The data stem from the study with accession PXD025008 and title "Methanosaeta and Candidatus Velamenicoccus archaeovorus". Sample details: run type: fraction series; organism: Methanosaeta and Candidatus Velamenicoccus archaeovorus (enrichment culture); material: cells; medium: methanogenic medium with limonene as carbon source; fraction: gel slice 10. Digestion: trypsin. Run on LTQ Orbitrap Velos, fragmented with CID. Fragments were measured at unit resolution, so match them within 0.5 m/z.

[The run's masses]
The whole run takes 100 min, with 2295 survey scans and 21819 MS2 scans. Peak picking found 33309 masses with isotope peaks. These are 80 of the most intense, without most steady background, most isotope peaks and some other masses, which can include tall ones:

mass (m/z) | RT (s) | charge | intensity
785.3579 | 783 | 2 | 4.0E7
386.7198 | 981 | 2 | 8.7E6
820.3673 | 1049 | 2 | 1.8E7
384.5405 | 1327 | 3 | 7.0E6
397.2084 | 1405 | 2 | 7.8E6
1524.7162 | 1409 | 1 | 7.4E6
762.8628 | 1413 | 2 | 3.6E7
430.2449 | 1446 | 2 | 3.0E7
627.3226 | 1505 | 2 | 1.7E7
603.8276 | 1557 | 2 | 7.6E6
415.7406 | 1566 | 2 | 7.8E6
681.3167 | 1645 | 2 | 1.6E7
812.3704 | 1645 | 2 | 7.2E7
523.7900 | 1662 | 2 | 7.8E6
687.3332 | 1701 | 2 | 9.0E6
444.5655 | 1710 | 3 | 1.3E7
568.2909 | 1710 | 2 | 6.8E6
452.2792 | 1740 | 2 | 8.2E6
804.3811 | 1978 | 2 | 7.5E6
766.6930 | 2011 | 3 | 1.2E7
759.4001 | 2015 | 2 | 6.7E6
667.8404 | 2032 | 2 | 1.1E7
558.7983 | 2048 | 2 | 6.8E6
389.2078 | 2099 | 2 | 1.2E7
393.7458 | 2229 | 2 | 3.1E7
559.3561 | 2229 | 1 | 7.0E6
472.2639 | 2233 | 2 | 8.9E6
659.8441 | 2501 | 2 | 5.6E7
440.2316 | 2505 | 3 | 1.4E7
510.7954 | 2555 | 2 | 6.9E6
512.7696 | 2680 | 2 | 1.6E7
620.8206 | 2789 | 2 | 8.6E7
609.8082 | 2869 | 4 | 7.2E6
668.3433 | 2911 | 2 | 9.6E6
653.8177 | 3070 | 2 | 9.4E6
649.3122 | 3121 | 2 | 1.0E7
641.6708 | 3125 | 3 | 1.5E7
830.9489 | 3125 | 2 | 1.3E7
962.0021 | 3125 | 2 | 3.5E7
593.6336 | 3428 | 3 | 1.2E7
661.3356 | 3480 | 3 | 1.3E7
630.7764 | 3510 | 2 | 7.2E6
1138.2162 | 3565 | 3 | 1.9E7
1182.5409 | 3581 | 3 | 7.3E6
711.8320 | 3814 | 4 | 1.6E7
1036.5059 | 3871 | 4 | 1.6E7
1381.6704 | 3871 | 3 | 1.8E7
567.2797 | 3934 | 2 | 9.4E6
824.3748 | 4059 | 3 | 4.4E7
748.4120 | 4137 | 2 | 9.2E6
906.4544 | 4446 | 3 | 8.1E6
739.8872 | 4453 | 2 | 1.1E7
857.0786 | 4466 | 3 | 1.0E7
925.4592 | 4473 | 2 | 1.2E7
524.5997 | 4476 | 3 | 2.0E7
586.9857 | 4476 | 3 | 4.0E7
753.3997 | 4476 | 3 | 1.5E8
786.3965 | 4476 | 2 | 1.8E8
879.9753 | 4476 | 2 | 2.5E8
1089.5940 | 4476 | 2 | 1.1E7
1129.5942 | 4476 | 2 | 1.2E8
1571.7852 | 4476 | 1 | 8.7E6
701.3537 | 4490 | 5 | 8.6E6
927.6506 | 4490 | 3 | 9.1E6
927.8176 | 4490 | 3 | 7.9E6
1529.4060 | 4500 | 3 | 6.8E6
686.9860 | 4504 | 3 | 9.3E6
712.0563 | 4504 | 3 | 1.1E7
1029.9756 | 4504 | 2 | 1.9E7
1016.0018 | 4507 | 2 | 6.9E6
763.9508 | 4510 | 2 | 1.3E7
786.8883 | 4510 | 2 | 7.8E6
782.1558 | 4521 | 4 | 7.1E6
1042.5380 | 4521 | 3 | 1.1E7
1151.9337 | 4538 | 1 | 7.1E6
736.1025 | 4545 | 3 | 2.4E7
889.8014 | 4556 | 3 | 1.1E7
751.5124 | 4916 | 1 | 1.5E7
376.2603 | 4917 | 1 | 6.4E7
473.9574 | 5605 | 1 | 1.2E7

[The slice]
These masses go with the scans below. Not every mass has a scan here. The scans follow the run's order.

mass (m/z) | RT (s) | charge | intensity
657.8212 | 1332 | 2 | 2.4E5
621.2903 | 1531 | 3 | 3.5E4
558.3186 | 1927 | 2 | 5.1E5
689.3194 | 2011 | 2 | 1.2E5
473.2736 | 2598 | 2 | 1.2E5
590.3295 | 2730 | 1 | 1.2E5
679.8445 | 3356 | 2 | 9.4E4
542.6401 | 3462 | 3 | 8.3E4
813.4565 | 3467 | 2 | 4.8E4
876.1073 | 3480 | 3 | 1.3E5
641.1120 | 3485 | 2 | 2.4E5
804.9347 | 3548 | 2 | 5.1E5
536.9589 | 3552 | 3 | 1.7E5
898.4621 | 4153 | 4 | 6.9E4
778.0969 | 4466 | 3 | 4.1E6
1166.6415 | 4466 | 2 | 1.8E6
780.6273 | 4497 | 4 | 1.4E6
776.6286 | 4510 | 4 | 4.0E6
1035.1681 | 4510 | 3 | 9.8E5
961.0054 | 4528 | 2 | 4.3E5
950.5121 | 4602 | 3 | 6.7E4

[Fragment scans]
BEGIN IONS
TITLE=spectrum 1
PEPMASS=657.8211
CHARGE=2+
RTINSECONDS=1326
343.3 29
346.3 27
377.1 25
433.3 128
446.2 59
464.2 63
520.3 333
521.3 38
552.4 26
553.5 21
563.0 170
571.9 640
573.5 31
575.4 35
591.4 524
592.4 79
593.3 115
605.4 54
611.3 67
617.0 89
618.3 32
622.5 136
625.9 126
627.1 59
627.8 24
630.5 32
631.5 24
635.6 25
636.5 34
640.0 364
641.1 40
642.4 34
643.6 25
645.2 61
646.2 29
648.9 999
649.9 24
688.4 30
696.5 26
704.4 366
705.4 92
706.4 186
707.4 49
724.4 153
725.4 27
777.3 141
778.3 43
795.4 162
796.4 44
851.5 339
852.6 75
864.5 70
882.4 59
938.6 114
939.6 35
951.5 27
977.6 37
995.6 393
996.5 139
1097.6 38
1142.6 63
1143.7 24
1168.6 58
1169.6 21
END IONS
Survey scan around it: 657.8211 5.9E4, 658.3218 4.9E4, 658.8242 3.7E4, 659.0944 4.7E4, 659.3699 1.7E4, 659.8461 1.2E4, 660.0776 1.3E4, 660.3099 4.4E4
Best match: ATM[Oxidation]GSFIASSQAK
Est. probability: 99%
What each peak is:
* 346.3 = y3
* 377.1 = b4
* 433.3 = y4
* 446.2 = b5-H2O
* 464.2 = b5
* 520.3 = y5
* 521.3 = y5 iso1
* 563.0 = y11-H2O²⁺
* 571.9 = y11²⁺
* 591.4 = y6
* 592.4 = y6 iso1
* 593.3 = b6-H2O
* 611.3 = b6
* 622.5 = y12²⁺
* 648.9 = prec-H2O²⁺
* 704.4 = y7
* 705.4 = y7 iso1
* 706.4 = b7-H2O
* 707.4 = b7-H2O iso1
* 724.4 = b7
* 725.4 = b7 iso1
* 777.3 = b8-H2O
* 778.3 = b8-H2O iso1
* 795.4 = b8
* 796.4 = b8 iso1
* 851.5 = y8
* 852.6 = y8 iso1
* 864.5 = b9-H2O
* 882.4 = b9
* 938.6 = y9
* 939.6 = y9 iso1
* 951.5 = b10-H2O
* 977.6 = y10-H2O
* 995.6 = y10
* 996.5 = y10 iso1
* 1097.6 = b11
* 1142.6 = y11
* 1143.7 = y11 iso1
* 1168.6 = b12
* 1169.6 = b12 iso1

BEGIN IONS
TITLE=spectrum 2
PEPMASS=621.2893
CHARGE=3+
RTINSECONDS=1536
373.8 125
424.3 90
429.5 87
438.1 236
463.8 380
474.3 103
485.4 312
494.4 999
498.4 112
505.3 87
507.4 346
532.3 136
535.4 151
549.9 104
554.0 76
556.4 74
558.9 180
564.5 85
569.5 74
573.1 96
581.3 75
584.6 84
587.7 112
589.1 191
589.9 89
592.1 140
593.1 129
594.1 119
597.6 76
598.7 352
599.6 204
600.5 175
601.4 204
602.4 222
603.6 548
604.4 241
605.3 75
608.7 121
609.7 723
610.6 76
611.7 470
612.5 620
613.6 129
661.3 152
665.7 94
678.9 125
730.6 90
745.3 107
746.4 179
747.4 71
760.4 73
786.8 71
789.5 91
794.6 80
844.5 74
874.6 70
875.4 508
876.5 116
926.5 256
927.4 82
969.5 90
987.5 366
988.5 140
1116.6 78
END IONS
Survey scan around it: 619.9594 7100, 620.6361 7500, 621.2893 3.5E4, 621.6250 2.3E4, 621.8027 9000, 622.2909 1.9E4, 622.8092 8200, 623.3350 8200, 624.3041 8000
Best match: M[Oxidation]KNDIQEPTQEEIDR
Est. probability: 99%
What each peak is:
* 373.8 = b6²⁺
* 438.1 = b7²⁺
* 494.4 = y8²⁺
* 505.3 = b4
* 532.3 = y4
* 558.9 = y9²⁺
* 601.4 = b10²⁺ or b5-NH3
* 661.3 = y5
* 665.7 = b11²⁺
* 730.6 = b12²⁺
* 746.4 = b6
* 747.4 = b6 iso1
* 786.8 = b13²⁺
* 789.5 = y6
* 844.5 = b14²⁺
* 875.4 = b7
* 876.5 = b7 iso1
* 987.5 = y8
* 988.5 = y8 iso1
* 1116.6 = y9

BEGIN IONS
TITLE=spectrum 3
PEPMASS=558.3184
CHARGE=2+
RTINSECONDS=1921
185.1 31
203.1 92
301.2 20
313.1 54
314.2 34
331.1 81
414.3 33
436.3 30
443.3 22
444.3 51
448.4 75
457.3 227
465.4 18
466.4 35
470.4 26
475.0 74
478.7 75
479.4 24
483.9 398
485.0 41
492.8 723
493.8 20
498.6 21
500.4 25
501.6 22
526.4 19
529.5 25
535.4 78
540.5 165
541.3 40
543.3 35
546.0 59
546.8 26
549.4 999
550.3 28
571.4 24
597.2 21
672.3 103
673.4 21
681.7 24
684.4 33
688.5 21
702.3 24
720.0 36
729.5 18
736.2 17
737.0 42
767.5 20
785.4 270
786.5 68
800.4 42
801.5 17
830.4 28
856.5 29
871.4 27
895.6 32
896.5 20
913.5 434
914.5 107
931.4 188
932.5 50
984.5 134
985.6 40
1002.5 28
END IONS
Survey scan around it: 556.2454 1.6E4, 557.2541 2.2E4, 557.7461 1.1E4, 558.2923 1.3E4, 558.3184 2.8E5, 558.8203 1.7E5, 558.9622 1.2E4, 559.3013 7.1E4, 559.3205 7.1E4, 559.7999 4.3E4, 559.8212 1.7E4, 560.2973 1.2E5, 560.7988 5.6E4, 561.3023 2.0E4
Best match: IATKEEIQAI
Est. probability: 99%
What each peak is:
* 203.1 = y2
* 313.1 = y3-H2O
* 331.1 = y3
* 414.3 = b4
* 444.3 = y4
* 457.3 = b8²⁺ or y8-H2O²⁺
* 483.9 = b9-H2O²⁺
* 492.8 = b9²⁺ or y9-H2O²⁺
* 543.3 = b5
* 549.4 = prec-H2O²⁺
* 672.3 = b6
* 673.4 = b6 iso1
* 684.4 = y6-H2O
* 702.3 = y6
* 767.5 = b7-H2O
* 785.4 = b7
* 786.5 = b7 iso1
* 830.4 = y7
* 895.6 = b8-H2O
* 913.5 = b8
* 931.4 = y8
* 932.5 = y8 iso1
* 984.5 = b9
* 1002.5 = y9

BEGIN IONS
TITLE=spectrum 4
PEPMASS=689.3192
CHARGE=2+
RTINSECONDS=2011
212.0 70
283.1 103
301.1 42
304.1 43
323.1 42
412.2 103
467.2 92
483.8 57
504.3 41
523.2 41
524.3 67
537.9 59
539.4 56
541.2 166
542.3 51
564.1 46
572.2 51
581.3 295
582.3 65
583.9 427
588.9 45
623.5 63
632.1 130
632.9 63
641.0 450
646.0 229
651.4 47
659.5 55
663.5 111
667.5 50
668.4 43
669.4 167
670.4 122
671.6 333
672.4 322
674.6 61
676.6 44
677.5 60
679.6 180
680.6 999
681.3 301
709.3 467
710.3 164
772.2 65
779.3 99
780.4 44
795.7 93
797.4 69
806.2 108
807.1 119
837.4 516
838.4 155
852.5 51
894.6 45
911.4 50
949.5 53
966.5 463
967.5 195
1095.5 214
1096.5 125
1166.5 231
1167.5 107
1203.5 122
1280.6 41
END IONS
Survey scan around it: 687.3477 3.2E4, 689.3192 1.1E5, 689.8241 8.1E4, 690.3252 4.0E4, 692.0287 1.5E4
Best match: PNAEEKQNYER
Est. probability: 90%
What each peak is:
* 212.0 = b2
* 283.1 = b3
* 304.1 = y2
* 412.2 = b4
* 467.2 = y3
* 483.8 = y7²⁺
* 523.2 = b5-H2O
* 524.3 = b5-NH3
* 541.2 = b5
* 542.3 = b5 iso1
* 581.3 = y4
* 582.3 = y4 iso1
* 583.9 = y9²⁺
* 641.0 = y10²⁺
* 651.4 = b6-H2O
* 669.4 = b6
* 680.6 = prec-H2O²⁺
* 709.3 = y5
* 710.3 = y5 iso1
* 779.3 = b7-H2O
* 797.4 = b7
* 837.4 = y6
* 838.4 = y6 iso1
* 911.4 = b8
* 949.5 = y7-NH3
* 966.5 = y7
* 967.5 = y7 iso1
* 1095.5 = y8
* 1096.5 = y8 iso1
* 1166.5 = y9
* 1167.5 = y9 iso1
* 1203.5 = b10
* 1280.6 = y10

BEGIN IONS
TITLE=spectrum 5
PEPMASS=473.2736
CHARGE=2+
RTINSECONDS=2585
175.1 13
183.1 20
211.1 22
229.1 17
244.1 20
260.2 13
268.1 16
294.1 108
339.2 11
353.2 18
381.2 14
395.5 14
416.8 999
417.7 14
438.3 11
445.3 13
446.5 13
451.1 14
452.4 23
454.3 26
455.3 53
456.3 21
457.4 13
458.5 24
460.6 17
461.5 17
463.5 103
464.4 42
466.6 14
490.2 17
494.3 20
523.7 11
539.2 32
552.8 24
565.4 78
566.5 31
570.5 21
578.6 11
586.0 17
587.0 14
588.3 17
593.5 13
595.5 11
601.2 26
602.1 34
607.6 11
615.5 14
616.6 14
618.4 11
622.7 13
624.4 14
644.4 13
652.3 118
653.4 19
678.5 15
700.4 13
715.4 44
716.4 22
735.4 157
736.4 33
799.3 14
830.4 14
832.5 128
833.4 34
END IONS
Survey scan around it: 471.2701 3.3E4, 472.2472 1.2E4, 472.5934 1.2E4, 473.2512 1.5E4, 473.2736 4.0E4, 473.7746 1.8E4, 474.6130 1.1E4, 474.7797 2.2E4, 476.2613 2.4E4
Best match: IPGLAAEFK
Est. probability: 99%
What each peak is:
* 183.1 = a2
* 211.1 = b2
* 294.1 = y2
* 416.8 = y8²⁺
* 452.4 = b5
* 565.4 = y5
* 566.5 = y5 iso1
* 652.3 = b7
* 653.4 = b7 iso1
* 735.4 = y7
* 736.4 = y7 iso1
* 832.5 = y8
* 833.4 = y8 iso1

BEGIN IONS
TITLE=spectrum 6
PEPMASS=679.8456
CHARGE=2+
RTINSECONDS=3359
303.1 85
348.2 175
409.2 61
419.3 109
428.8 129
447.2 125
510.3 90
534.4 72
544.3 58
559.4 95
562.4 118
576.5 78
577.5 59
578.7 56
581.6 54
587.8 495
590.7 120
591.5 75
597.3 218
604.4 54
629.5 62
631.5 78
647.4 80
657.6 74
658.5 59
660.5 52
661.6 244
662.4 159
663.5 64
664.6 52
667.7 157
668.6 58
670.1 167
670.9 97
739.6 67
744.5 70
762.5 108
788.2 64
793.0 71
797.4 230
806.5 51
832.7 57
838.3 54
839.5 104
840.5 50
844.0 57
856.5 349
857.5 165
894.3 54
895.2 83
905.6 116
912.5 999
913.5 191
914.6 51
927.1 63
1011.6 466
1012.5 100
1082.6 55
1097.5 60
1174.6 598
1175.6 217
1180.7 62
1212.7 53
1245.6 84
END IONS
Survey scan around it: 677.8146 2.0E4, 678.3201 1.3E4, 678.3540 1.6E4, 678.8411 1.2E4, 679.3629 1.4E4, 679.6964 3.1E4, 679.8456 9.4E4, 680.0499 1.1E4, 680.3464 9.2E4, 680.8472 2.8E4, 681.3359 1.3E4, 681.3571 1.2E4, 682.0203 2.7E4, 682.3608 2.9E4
Best match: IAYVDLSSTFDK
Est. probability: 99%
What each peak is:
* 348.2 = b3
* 409.2 = y3
* 419.3 = a4
* 447.2 = b4
* 510.3 = y4
* 534.4 = a5
* 544.3 = b5-H2O
* 562.4 = b5
* 587.8 = y10²⁺
* 597.3 = y5
* 647.4 = a6
* 657.6 = b6-H2O
* 744.5 = b7-H2O
* 762.5 = b7
* 797.4 = y7
* 894.3 = y8-H2O
* 912.5 = y8
* 913.5 = y8 iso1
* 1011.6 = y9
* 1012.5 = y9 iso1
* 1097.5 = b10
* 1174.6 = y10
* 1175.6 = y10 iso1
* 1212.7 = b11
* 1245.6 = y11

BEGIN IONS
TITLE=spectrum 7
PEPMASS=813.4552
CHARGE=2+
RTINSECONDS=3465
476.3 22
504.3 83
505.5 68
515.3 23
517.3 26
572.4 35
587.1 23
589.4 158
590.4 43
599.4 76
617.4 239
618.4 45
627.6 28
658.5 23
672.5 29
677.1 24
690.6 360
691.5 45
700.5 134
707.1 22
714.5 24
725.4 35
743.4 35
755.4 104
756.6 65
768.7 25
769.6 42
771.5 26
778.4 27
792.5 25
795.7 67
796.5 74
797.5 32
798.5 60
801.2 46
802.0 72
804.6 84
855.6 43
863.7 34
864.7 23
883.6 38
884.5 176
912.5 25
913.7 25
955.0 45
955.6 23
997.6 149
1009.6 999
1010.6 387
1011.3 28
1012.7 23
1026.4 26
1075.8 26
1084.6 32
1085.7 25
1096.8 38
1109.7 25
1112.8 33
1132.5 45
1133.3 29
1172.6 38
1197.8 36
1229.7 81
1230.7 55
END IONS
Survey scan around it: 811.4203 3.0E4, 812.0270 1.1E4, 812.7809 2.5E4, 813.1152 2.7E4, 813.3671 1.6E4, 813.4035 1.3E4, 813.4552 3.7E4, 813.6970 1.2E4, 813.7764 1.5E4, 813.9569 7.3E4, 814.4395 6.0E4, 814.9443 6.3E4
Best match: ILGLGYPGGPAIEAAAR
Est. probability: 99%
What each peak is:
* 517.3 = y5
* 589.4 = a6
* 599.4 = b6-H2O
* 617.4 = b6
* 618.4 = b6 iso1
* 700.5 = y15²⁺
* 714.5 = b7
* 771.5 = b8
* 798.5 = y8
* 804.6 = prec-H2O²⁺
* 855.6 = y9
* 912.5 = y10
* 1009.6 = y11
* 1010.6 = y11 iso1
* 1109.7 = b12
* 1172.6 = y12
* 1229.7 = y13
* 1230.7 = y13 iso1

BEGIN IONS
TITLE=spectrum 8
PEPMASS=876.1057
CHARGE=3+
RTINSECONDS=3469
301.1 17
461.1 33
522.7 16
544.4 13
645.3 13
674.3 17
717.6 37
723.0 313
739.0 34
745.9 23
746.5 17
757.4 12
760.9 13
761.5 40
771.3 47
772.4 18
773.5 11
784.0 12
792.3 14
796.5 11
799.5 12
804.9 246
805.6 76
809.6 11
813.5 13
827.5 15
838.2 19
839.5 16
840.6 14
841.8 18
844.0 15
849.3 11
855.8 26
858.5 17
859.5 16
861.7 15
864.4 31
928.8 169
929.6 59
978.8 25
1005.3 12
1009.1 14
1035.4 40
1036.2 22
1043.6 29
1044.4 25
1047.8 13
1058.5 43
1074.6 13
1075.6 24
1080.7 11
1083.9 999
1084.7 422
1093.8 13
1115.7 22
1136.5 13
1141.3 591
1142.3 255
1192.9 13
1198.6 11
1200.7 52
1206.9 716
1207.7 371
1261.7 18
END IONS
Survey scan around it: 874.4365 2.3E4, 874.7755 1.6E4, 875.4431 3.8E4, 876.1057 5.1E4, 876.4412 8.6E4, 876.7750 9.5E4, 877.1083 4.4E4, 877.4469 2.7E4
Best match: DVMDPNVTTYGFDKPTSTIIVNAK
Est. probability: 90%
What each peak is:
* 461.1 = b4
* 717.6 = y13²⁺
* 723.0 = y20³⁺
* 745.9 = y14²⁺
* 771.3 = b7
* 772.4 = b7 iso1
* 804.9 = y22³⁺
* 928.8 = y17²⁺
* 1035.4 = y19²⁺
* 1043.6 = y10
* 1044.4 = y10 iso1
* 1083.9 = y20²⁺
* 1141.3 = y21²⁺
* 1206.9 = y22²⁺

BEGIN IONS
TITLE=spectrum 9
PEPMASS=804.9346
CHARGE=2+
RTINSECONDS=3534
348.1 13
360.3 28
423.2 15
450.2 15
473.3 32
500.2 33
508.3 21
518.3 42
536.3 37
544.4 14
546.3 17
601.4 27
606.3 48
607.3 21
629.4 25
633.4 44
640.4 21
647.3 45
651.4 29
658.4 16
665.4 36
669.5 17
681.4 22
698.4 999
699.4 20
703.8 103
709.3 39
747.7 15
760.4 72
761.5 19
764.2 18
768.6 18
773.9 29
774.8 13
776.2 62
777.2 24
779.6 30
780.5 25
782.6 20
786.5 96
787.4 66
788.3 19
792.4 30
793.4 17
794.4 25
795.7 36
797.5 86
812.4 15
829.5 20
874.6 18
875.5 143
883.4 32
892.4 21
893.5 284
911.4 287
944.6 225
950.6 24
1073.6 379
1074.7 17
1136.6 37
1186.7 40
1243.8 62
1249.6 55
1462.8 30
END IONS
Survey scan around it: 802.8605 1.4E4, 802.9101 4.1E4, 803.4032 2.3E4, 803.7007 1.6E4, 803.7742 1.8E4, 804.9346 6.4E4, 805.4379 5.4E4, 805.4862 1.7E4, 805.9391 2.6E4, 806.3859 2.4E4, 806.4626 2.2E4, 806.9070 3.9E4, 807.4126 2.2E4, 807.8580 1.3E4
Best match: TTYGIEFVPGAINVK
Est. probability: 99%
What each peak is:
* 360.3 = y3
* 423.2 = b4
* 473.3 = y4
* 508.3 = a5
* 518.3 = b5-H2O
* 536.3 = b5
* 544.4 = y5
* 601.4 = y6
* 647.3 = b6-H2O
* 665.4 = b6
* 681.4 = y7-NH3
* 698.4 = y7
* 699.4 = y7 iso1
* 703.8 = y13²⁺
* 779.6 = y8-H2O
* 794.4 = b7-H2O
* 797.5 = y8
* 812.4 = b7
* 893.5 = b8-H2O
* 911.4 = b8
* 944.6 = y9
* 1073.6 = y10
* 1074.7 = y10 iso1
* 1136.6 = b11
* 1186.7 = y11
* 1243.8 = y12
* 1249.6 = b12
* 1462.8 = b14

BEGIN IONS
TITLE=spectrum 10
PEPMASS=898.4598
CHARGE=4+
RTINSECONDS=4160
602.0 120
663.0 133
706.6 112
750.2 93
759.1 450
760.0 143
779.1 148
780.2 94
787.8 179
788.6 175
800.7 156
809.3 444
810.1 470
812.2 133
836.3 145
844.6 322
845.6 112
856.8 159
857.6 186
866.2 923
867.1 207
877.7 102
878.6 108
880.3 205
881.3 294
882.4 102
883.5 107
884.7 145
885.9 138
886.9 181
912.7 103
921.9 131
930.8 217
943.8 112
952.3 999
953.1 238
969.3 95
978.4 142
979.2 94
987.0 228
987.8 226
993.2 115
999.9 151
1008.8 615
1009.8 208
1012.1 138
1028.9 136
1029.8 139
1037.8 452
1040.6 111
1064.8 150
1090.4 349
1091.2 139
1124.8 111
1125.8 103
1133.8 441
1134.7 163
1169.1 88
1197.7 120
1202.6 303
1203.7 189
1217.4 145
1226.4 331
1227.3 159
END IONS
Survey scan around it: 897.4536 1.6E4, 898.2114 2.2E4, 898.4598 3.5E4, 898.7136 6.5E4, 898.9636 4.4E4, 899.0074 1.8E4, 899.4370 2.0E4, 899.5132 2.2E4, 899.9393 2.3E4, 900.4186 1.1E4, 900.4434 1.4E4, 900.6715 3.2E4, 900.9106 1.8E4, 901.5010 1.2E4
Best match: LRNEGVLEEVGGASYLTALTNTVPTAANVSHYSR selected as M+1
Est. probability: 65%
Next best: LRNEGVLEEVGGASYLTALTN[Deamidated]TVPTAANVSHYSR, probability 10%; LRNEGVLEEVGGASYLTALTNTVPTAAN[Deamidated]VSHYSR, probability 5%; something else, probability 20%
What each peak is (first sequence):
* 663.0 = b13²⁺
* 706.6 = b14²⁺
* 759.1 = y14²⁺
* 809.3 = y15²⁺
* 844.6 = b16²⁺
* 866.2 = y16²⁺
* 952.3 = y18²⁺
* 987.0 = b19²⁺
* 1008.8 = y19²⁺
* 1037.8 = b20²⁺
* 1040.6 = b9
* 1090.4 = y20²⁺
* 1133.8 = y21²⁺
* 1169.1 = y22²⁺
* 1197.7 = y23²⁺
* 1202.6 = y11
* 1203.7 = y11 iso1
* 1226.4 = y24²⁺

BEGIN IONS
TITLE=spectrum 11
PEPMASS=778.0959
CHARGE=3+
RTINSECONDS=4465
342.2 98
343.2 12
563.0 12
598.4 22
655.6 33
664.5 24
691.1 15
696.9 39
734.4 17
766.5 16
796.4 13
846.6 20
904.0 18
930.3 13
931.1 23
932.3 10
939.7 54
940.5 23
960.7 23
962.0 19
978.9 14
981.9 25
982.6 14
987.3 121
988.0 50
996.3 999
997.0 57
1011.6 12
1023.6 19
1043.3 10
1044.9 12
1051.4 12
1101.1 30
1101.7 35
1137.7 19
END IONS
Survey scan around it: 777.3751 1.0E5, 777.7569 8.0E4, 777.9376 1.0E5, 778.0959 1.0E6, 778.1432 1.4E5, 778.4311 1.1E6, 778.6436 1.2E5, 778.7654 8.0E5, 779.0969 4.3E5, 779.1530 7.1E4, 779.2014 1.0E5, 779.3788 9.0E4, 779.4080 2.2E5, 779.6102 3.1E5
Best match: ALGKPTGDLSALANPDAVDAIPLI
Est. probability: 99%
What each peak is:
* 342.2 = y3
* 598.4 = b13²⁺
* 655.6 = b14²⁺
* 939.7 = b20²⁺
* 987.3 = b21-H2O²⁺
* 996.3 = b21²⁺
* 1101.1 = b23²⁺

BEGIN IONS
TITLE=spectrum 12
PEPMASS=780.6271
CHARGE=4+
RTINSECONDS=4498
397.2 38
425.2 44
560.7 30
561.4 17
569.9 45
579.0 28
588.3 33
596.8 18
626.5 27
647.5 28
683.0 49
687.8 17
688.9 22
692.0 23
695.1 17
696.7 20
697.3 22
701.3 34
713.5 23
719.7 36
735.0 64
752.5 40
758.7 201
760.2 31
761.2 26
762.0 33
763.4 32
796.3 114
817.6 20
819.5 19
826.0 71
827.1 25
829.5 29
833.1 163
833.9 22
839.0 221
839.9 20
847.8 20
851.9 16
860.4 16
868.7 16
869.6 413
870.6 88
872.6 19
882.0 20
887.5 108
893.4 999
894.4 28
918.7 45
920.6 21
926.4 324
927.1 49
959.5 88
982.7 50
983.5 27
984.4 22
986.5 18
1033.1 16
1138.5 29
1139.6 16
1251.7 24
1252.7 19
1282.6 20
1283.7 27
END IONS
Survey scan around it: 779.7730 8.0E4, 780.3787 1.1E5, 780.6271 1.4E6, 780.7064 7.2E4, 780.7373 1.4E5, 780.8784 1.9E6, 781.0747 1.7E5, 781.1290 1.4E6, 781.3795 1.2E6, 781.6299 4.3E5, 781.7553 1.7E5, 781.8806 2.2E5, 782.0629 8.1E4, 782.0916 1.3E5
Best match: EDVVYQLATHILSEEVTHEEM[Oxidation]FENLK
Est. probability: 99%
What each peak is:
* 425.2 = b4-H2O
* 579.0 = b10²⁺
* 588.3 = b5-H2O
* 692.0 = b12²⁺
* 758.7 = y19³⁺
* 796.3 = y20³⁺
* 826.0 = y13²⁺
* 829.5 = b7-H2O
* 833.1 = y21-H2O³⁺ or y21-NH3³⁺
* 839.0 = y21³⁺
* 869.6 = y14²⁺
* 887.5 = y22-H2O³⁺ or y22-NH3³⁺
* 893.4 = y22³⁺
* 926.4 = y7
* 959.5 = y24³⁺
* 982.7 = y16²⁺
* 1138.5 = b10-H2O
* 1139.6 = b10-H2O iso1
* 1251.7 = b11-H2O
* 1252.7 = b11-H2O iso1

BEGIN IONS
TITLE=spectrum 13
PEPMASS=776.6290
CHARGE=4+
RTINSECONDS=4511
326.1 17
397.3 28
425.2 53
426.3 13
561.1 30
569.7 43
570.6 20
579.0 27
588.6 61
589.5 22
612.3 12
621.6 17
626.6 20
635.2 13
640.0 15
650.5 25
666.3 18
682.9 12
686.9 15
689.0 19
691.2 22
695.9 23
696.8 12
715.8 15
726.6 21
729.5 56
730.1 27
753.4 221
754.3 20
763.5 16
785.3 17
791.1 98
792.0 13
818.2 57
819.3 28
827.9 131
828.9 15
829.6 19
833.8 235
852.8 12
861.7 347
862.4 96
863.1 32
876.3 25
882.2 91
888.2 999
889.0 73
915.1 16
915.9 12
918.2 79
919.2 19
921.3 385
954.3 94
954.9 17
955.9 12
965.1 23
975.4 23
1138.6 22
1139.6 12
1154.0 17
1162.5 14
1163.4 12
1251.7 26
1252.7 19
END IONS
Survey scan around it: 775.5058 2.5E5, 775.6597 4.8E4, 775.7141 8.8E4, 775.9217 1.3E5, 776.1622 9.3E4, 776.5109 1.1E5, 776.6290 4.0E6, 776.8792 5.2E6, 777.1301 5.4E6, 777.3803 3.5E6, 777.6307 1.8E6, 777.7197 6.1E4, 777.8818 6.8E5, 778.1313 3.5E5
Against scan 12, this peptide measures about 15.99 Da lighter. The peaks in common include scan 12's b10²⁺. Shifted by that mass, divided by the ion's charge: scan 12's y13²⁺ to 818.2, y14²⁺ to 861.7, y21³⁺ to 833.8, y22³⁺ to 888.2, y24³⁺ to 954.3.
Best match: EDVVYQLATHILSEEVTHEEMFENLK
Est. probability: 99%
What each peak is:
* 425.2 = b4-H2O
* 426.3 = b4-H2O iso1
* 579.0 = b10²⁺
* 650.5 = y5
* 695.9 = y17³⁺
* 729.5 = y18³⁺
* 753.4 = y12²⁺ or y19³⁺
* 791.1 = b14-H2O²⁺ or y20³⁺
* 818.2 = y13²⁺
* 827.9 = y21-NH3³⁺ or y21-H2O³⁺
* 833.8 = y21³⁺
* 861.7 = y14²⁺
* 882.2 = y22-NH3³⁺ or y22-H2O³⁺
* 888.2 = y22³⁺
* 921.3 = y23³⁺
* 954.3 = y24³⁺
* 1138.6 = b10-H2O
* 1139.6 = b10-H2O iso1
* 1251.7 = b11-H2O
* 1252.7 = b11-H2O iso1

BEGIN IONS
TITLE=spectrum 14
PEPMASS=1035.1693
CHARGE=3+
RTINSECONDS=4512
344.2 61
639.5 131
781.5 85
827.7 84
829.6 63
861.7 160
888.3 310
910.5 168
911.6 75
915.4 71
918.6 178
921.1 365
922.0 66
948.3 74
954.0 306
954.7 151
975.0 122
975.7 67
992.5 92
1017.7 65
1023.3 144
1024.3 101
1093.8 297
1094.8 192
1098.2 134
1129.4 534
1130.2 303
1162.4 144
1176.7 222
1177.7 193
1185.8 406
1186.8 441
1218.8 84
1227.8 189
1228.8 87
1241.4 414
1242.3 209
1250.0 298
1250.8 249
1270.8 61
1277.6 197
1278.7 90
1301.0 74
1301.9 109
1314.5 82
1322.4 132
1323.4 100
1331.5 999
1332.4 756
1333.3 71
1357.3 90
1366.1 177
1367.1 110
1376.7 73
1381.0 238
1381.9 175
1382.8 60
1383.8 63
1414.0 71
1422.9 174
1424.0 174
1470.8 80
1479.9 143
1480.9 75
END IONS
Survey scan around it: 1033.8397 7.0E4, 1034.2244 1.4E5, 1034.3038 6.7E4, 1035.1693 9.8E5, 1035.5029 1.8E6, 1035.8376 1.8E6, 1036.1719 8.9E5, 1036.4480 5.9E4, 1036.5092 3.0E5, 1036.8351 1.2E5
Same neutral mass as scan 13, at another charge and at about the same time. Shared peaks include that scan's y14²⁺, y22³⁺, y23³⁺ and y24³⁺.
Best match: EDVVYQLATHILSEEVTHEEMFENLK
Est. probability: 99%
What each peak is:
* 344.2 = b3
* 639.5 = y10²⁺
* 781.5 = y6
* 829.6 = b7-H2O
* 861.7 = y14²⁺
* 888.3 = y22³⁺
* 910.5 = y7
* 911.6 = y7 iso1
* 918.6 = b8
* 921.1 = y23³⁺
* 954.0 = y24³⁺
* 992.5 = y25³⁺
* 1093.8 = y18²⁺
* 1129.4 = y19²⁺
* 1162.4 = b20²⁺
* 1176.7 = y9
* 1177.7 = y9 iso1
* 1185.8 = y20²⁺
* 1218.8 = b21-H2O²⁺
* 1227.8 = b21²⁺
* 1250.0 = y21²⁺
* 1277.6 = y10
* 1278.7 = y10 iso1
* 1322.4 = y22-H2O²⁺
* 1331.5 = y22²⁺
* 1366.1 = b23²⁺
* 1376.7 = y11
* 1381.0 = y23²⁺
* 1414.0 = b24-H2O²⁺
* 1422.9 = b24²⁺

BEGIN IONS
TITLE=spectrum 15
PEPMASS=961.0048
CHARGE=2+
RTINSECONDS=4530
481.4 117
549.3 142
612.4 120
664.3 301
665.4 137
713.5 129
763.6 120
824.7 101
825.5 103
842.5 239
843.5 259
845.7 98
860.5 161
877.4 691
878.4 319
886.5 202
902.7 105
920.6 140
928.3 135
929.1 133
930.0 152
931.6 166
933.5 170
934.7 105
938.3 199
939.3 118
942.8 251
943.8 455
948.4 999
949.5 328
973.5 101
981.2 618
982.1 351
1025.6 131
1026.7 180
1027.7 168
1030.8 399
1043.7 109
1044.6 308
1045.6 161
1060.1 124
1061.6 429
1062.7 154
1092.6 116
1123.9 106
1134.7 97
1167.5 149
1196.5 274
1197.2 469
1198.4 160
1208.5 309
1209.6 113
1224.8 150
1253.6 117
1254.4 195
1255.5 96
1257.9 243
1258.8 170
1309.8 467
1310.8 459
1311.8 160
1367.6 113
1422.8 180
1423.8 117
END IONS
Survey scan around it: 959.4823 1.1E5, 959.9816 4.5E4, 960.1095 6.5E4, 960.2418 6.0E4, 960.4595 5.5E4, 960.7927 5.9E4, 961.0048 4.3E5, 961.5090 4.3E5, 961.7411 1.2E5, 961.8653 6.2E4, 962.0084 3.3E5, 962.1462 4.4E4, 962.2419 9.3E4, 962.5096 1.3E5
Best match: NVATLITFLANVDEASSR
Est. probability: 99%
What each peak is:
* 481.4 = b5-H2O
* 549.3 = y5
* 612.4 = b6
* 664.3 = y6
* 665.4 = y6 iso1
* 713.5 = b7
* 763.6 = y7
* 842.5 = b8-H2O
* 843.5 = b8-NH3
* 860.5 = b8
* 877.4 = y8
* 878.4 = y8 iso1
* 948.4 = y9
* 949.5 = y9 iso1
* 973.5 = b9
* 1026.7 = b10-H2O
* 1044.6 = b10
* 1045.6 = b10 iso1
* 1061.6 = y10
* 1062.7 = y10 iso1
* 1208.5 = y11
* 1209.6 = y11 iso1
* 1257.9 = b12
* 1258.8 = b12 iso1
* 1309.8 = y12
* 1310.8 = y12 iso1
* 1422.8 = y13
* 1423.8 = y13 iso1

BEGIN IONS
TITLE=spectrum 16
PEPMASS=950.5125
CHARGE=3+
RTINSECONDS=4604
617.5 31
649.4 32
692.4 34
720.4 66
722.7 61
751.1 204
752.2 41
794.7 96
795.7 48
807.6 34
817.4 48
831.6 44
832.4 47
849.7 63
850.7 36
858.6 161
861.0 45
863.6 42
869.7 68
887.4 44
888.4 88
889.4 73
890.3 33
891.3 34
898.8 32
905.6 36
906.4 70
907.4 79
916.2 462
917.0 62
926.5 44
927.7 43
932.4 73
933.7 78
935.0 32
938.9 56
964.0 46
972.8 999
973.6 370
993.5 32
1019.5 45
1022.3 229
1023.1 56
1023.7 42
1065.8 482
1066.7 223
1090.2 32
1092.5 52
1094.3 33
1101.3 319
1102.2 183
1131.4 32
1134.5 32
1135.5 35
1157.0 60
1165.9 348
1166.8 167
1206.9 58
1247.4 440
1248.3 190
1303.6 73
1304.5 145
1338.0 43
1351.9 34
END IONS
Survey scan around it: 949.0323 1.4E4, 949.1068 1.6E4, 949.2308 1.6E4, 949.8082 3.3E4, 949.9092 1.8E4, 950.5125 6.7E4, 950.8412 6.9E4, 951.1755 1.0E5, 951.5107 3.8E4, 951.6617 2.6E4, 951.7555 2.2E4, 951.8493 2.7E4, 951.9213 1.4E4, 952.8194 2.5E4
Best match: GWLYEASVIDQSGPILTEVVKELFR
Est. probability: 90%
What each peak is:
* 649.4 = b5
* 720.4 = b6
* 751.1 = y13²⁺
* 794.7 = y14²⁺
* 858.6 = y15²⁺
* 888.4 = b8-H2O
* 906.4 = b8
* 916.2 = y16²⁺ or b17²⁺
* 972.8 = y17²⁺
* 1022.3 = y18²⁺
* 1065.8 = y19²⁺
* 1101.3 = y20²⁺
* 1134.5 = b10
* 1165.9 = y21²⁺
* 1247.4 = y22²⁺

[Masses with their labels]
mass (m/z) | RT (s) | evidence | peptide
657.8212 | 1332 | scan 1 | ATM[Oxidation]GSFIASSQAK
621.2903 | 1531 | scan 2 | M[Oxidation]KNDIQEPTQEEIDR
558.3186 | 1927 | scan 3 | IATKEEIQAI
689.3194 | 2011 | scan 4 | PNAEEKQNYER
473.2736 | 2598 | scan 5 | IPGLAAEFK
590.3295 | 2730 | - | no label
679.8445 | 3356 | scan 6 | IAYVDLSSTFDK
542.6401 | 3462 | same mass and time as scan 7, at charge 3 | ILGLGYPGGPAIEAAAR
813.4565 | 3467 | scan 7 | ILGLGYPGGPAIEAAAR
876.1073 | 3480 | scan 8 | DVMDPNVTTYGFDKPTSTIIVNAK
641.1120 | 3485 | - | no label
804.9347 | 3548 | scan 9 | TTYGIEFVPGAINVK
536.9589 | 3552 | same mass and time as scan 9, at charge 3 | TTYGIEFVPGAINVK
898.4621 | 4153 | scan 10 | LRNEGVLEEVGGASYLTALTNTVPTAANVSHYSR selected as M+1 (uncertain)
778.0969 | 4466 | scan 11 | ALGKPTGDLSALANPDAVDAIPLI
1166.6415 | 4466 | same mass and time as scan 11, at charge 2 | ALGKPTGDLSALANPDAVDAIPLI
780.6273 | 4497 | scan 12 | EDVVYQLATHILSEEVTHEEM[Oxidation]FENLK
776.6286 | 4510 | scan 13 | EDVVYQLATHILSEEVTHEEMFENLK
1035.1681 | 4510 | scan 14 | EDVVYQLATHILSEEVTHEEMFENLK
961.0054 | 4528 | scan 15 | NVATLITFLANVDEASSR
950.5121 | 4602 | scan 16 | GWLYEASVIDQSGPILTEVVKELFR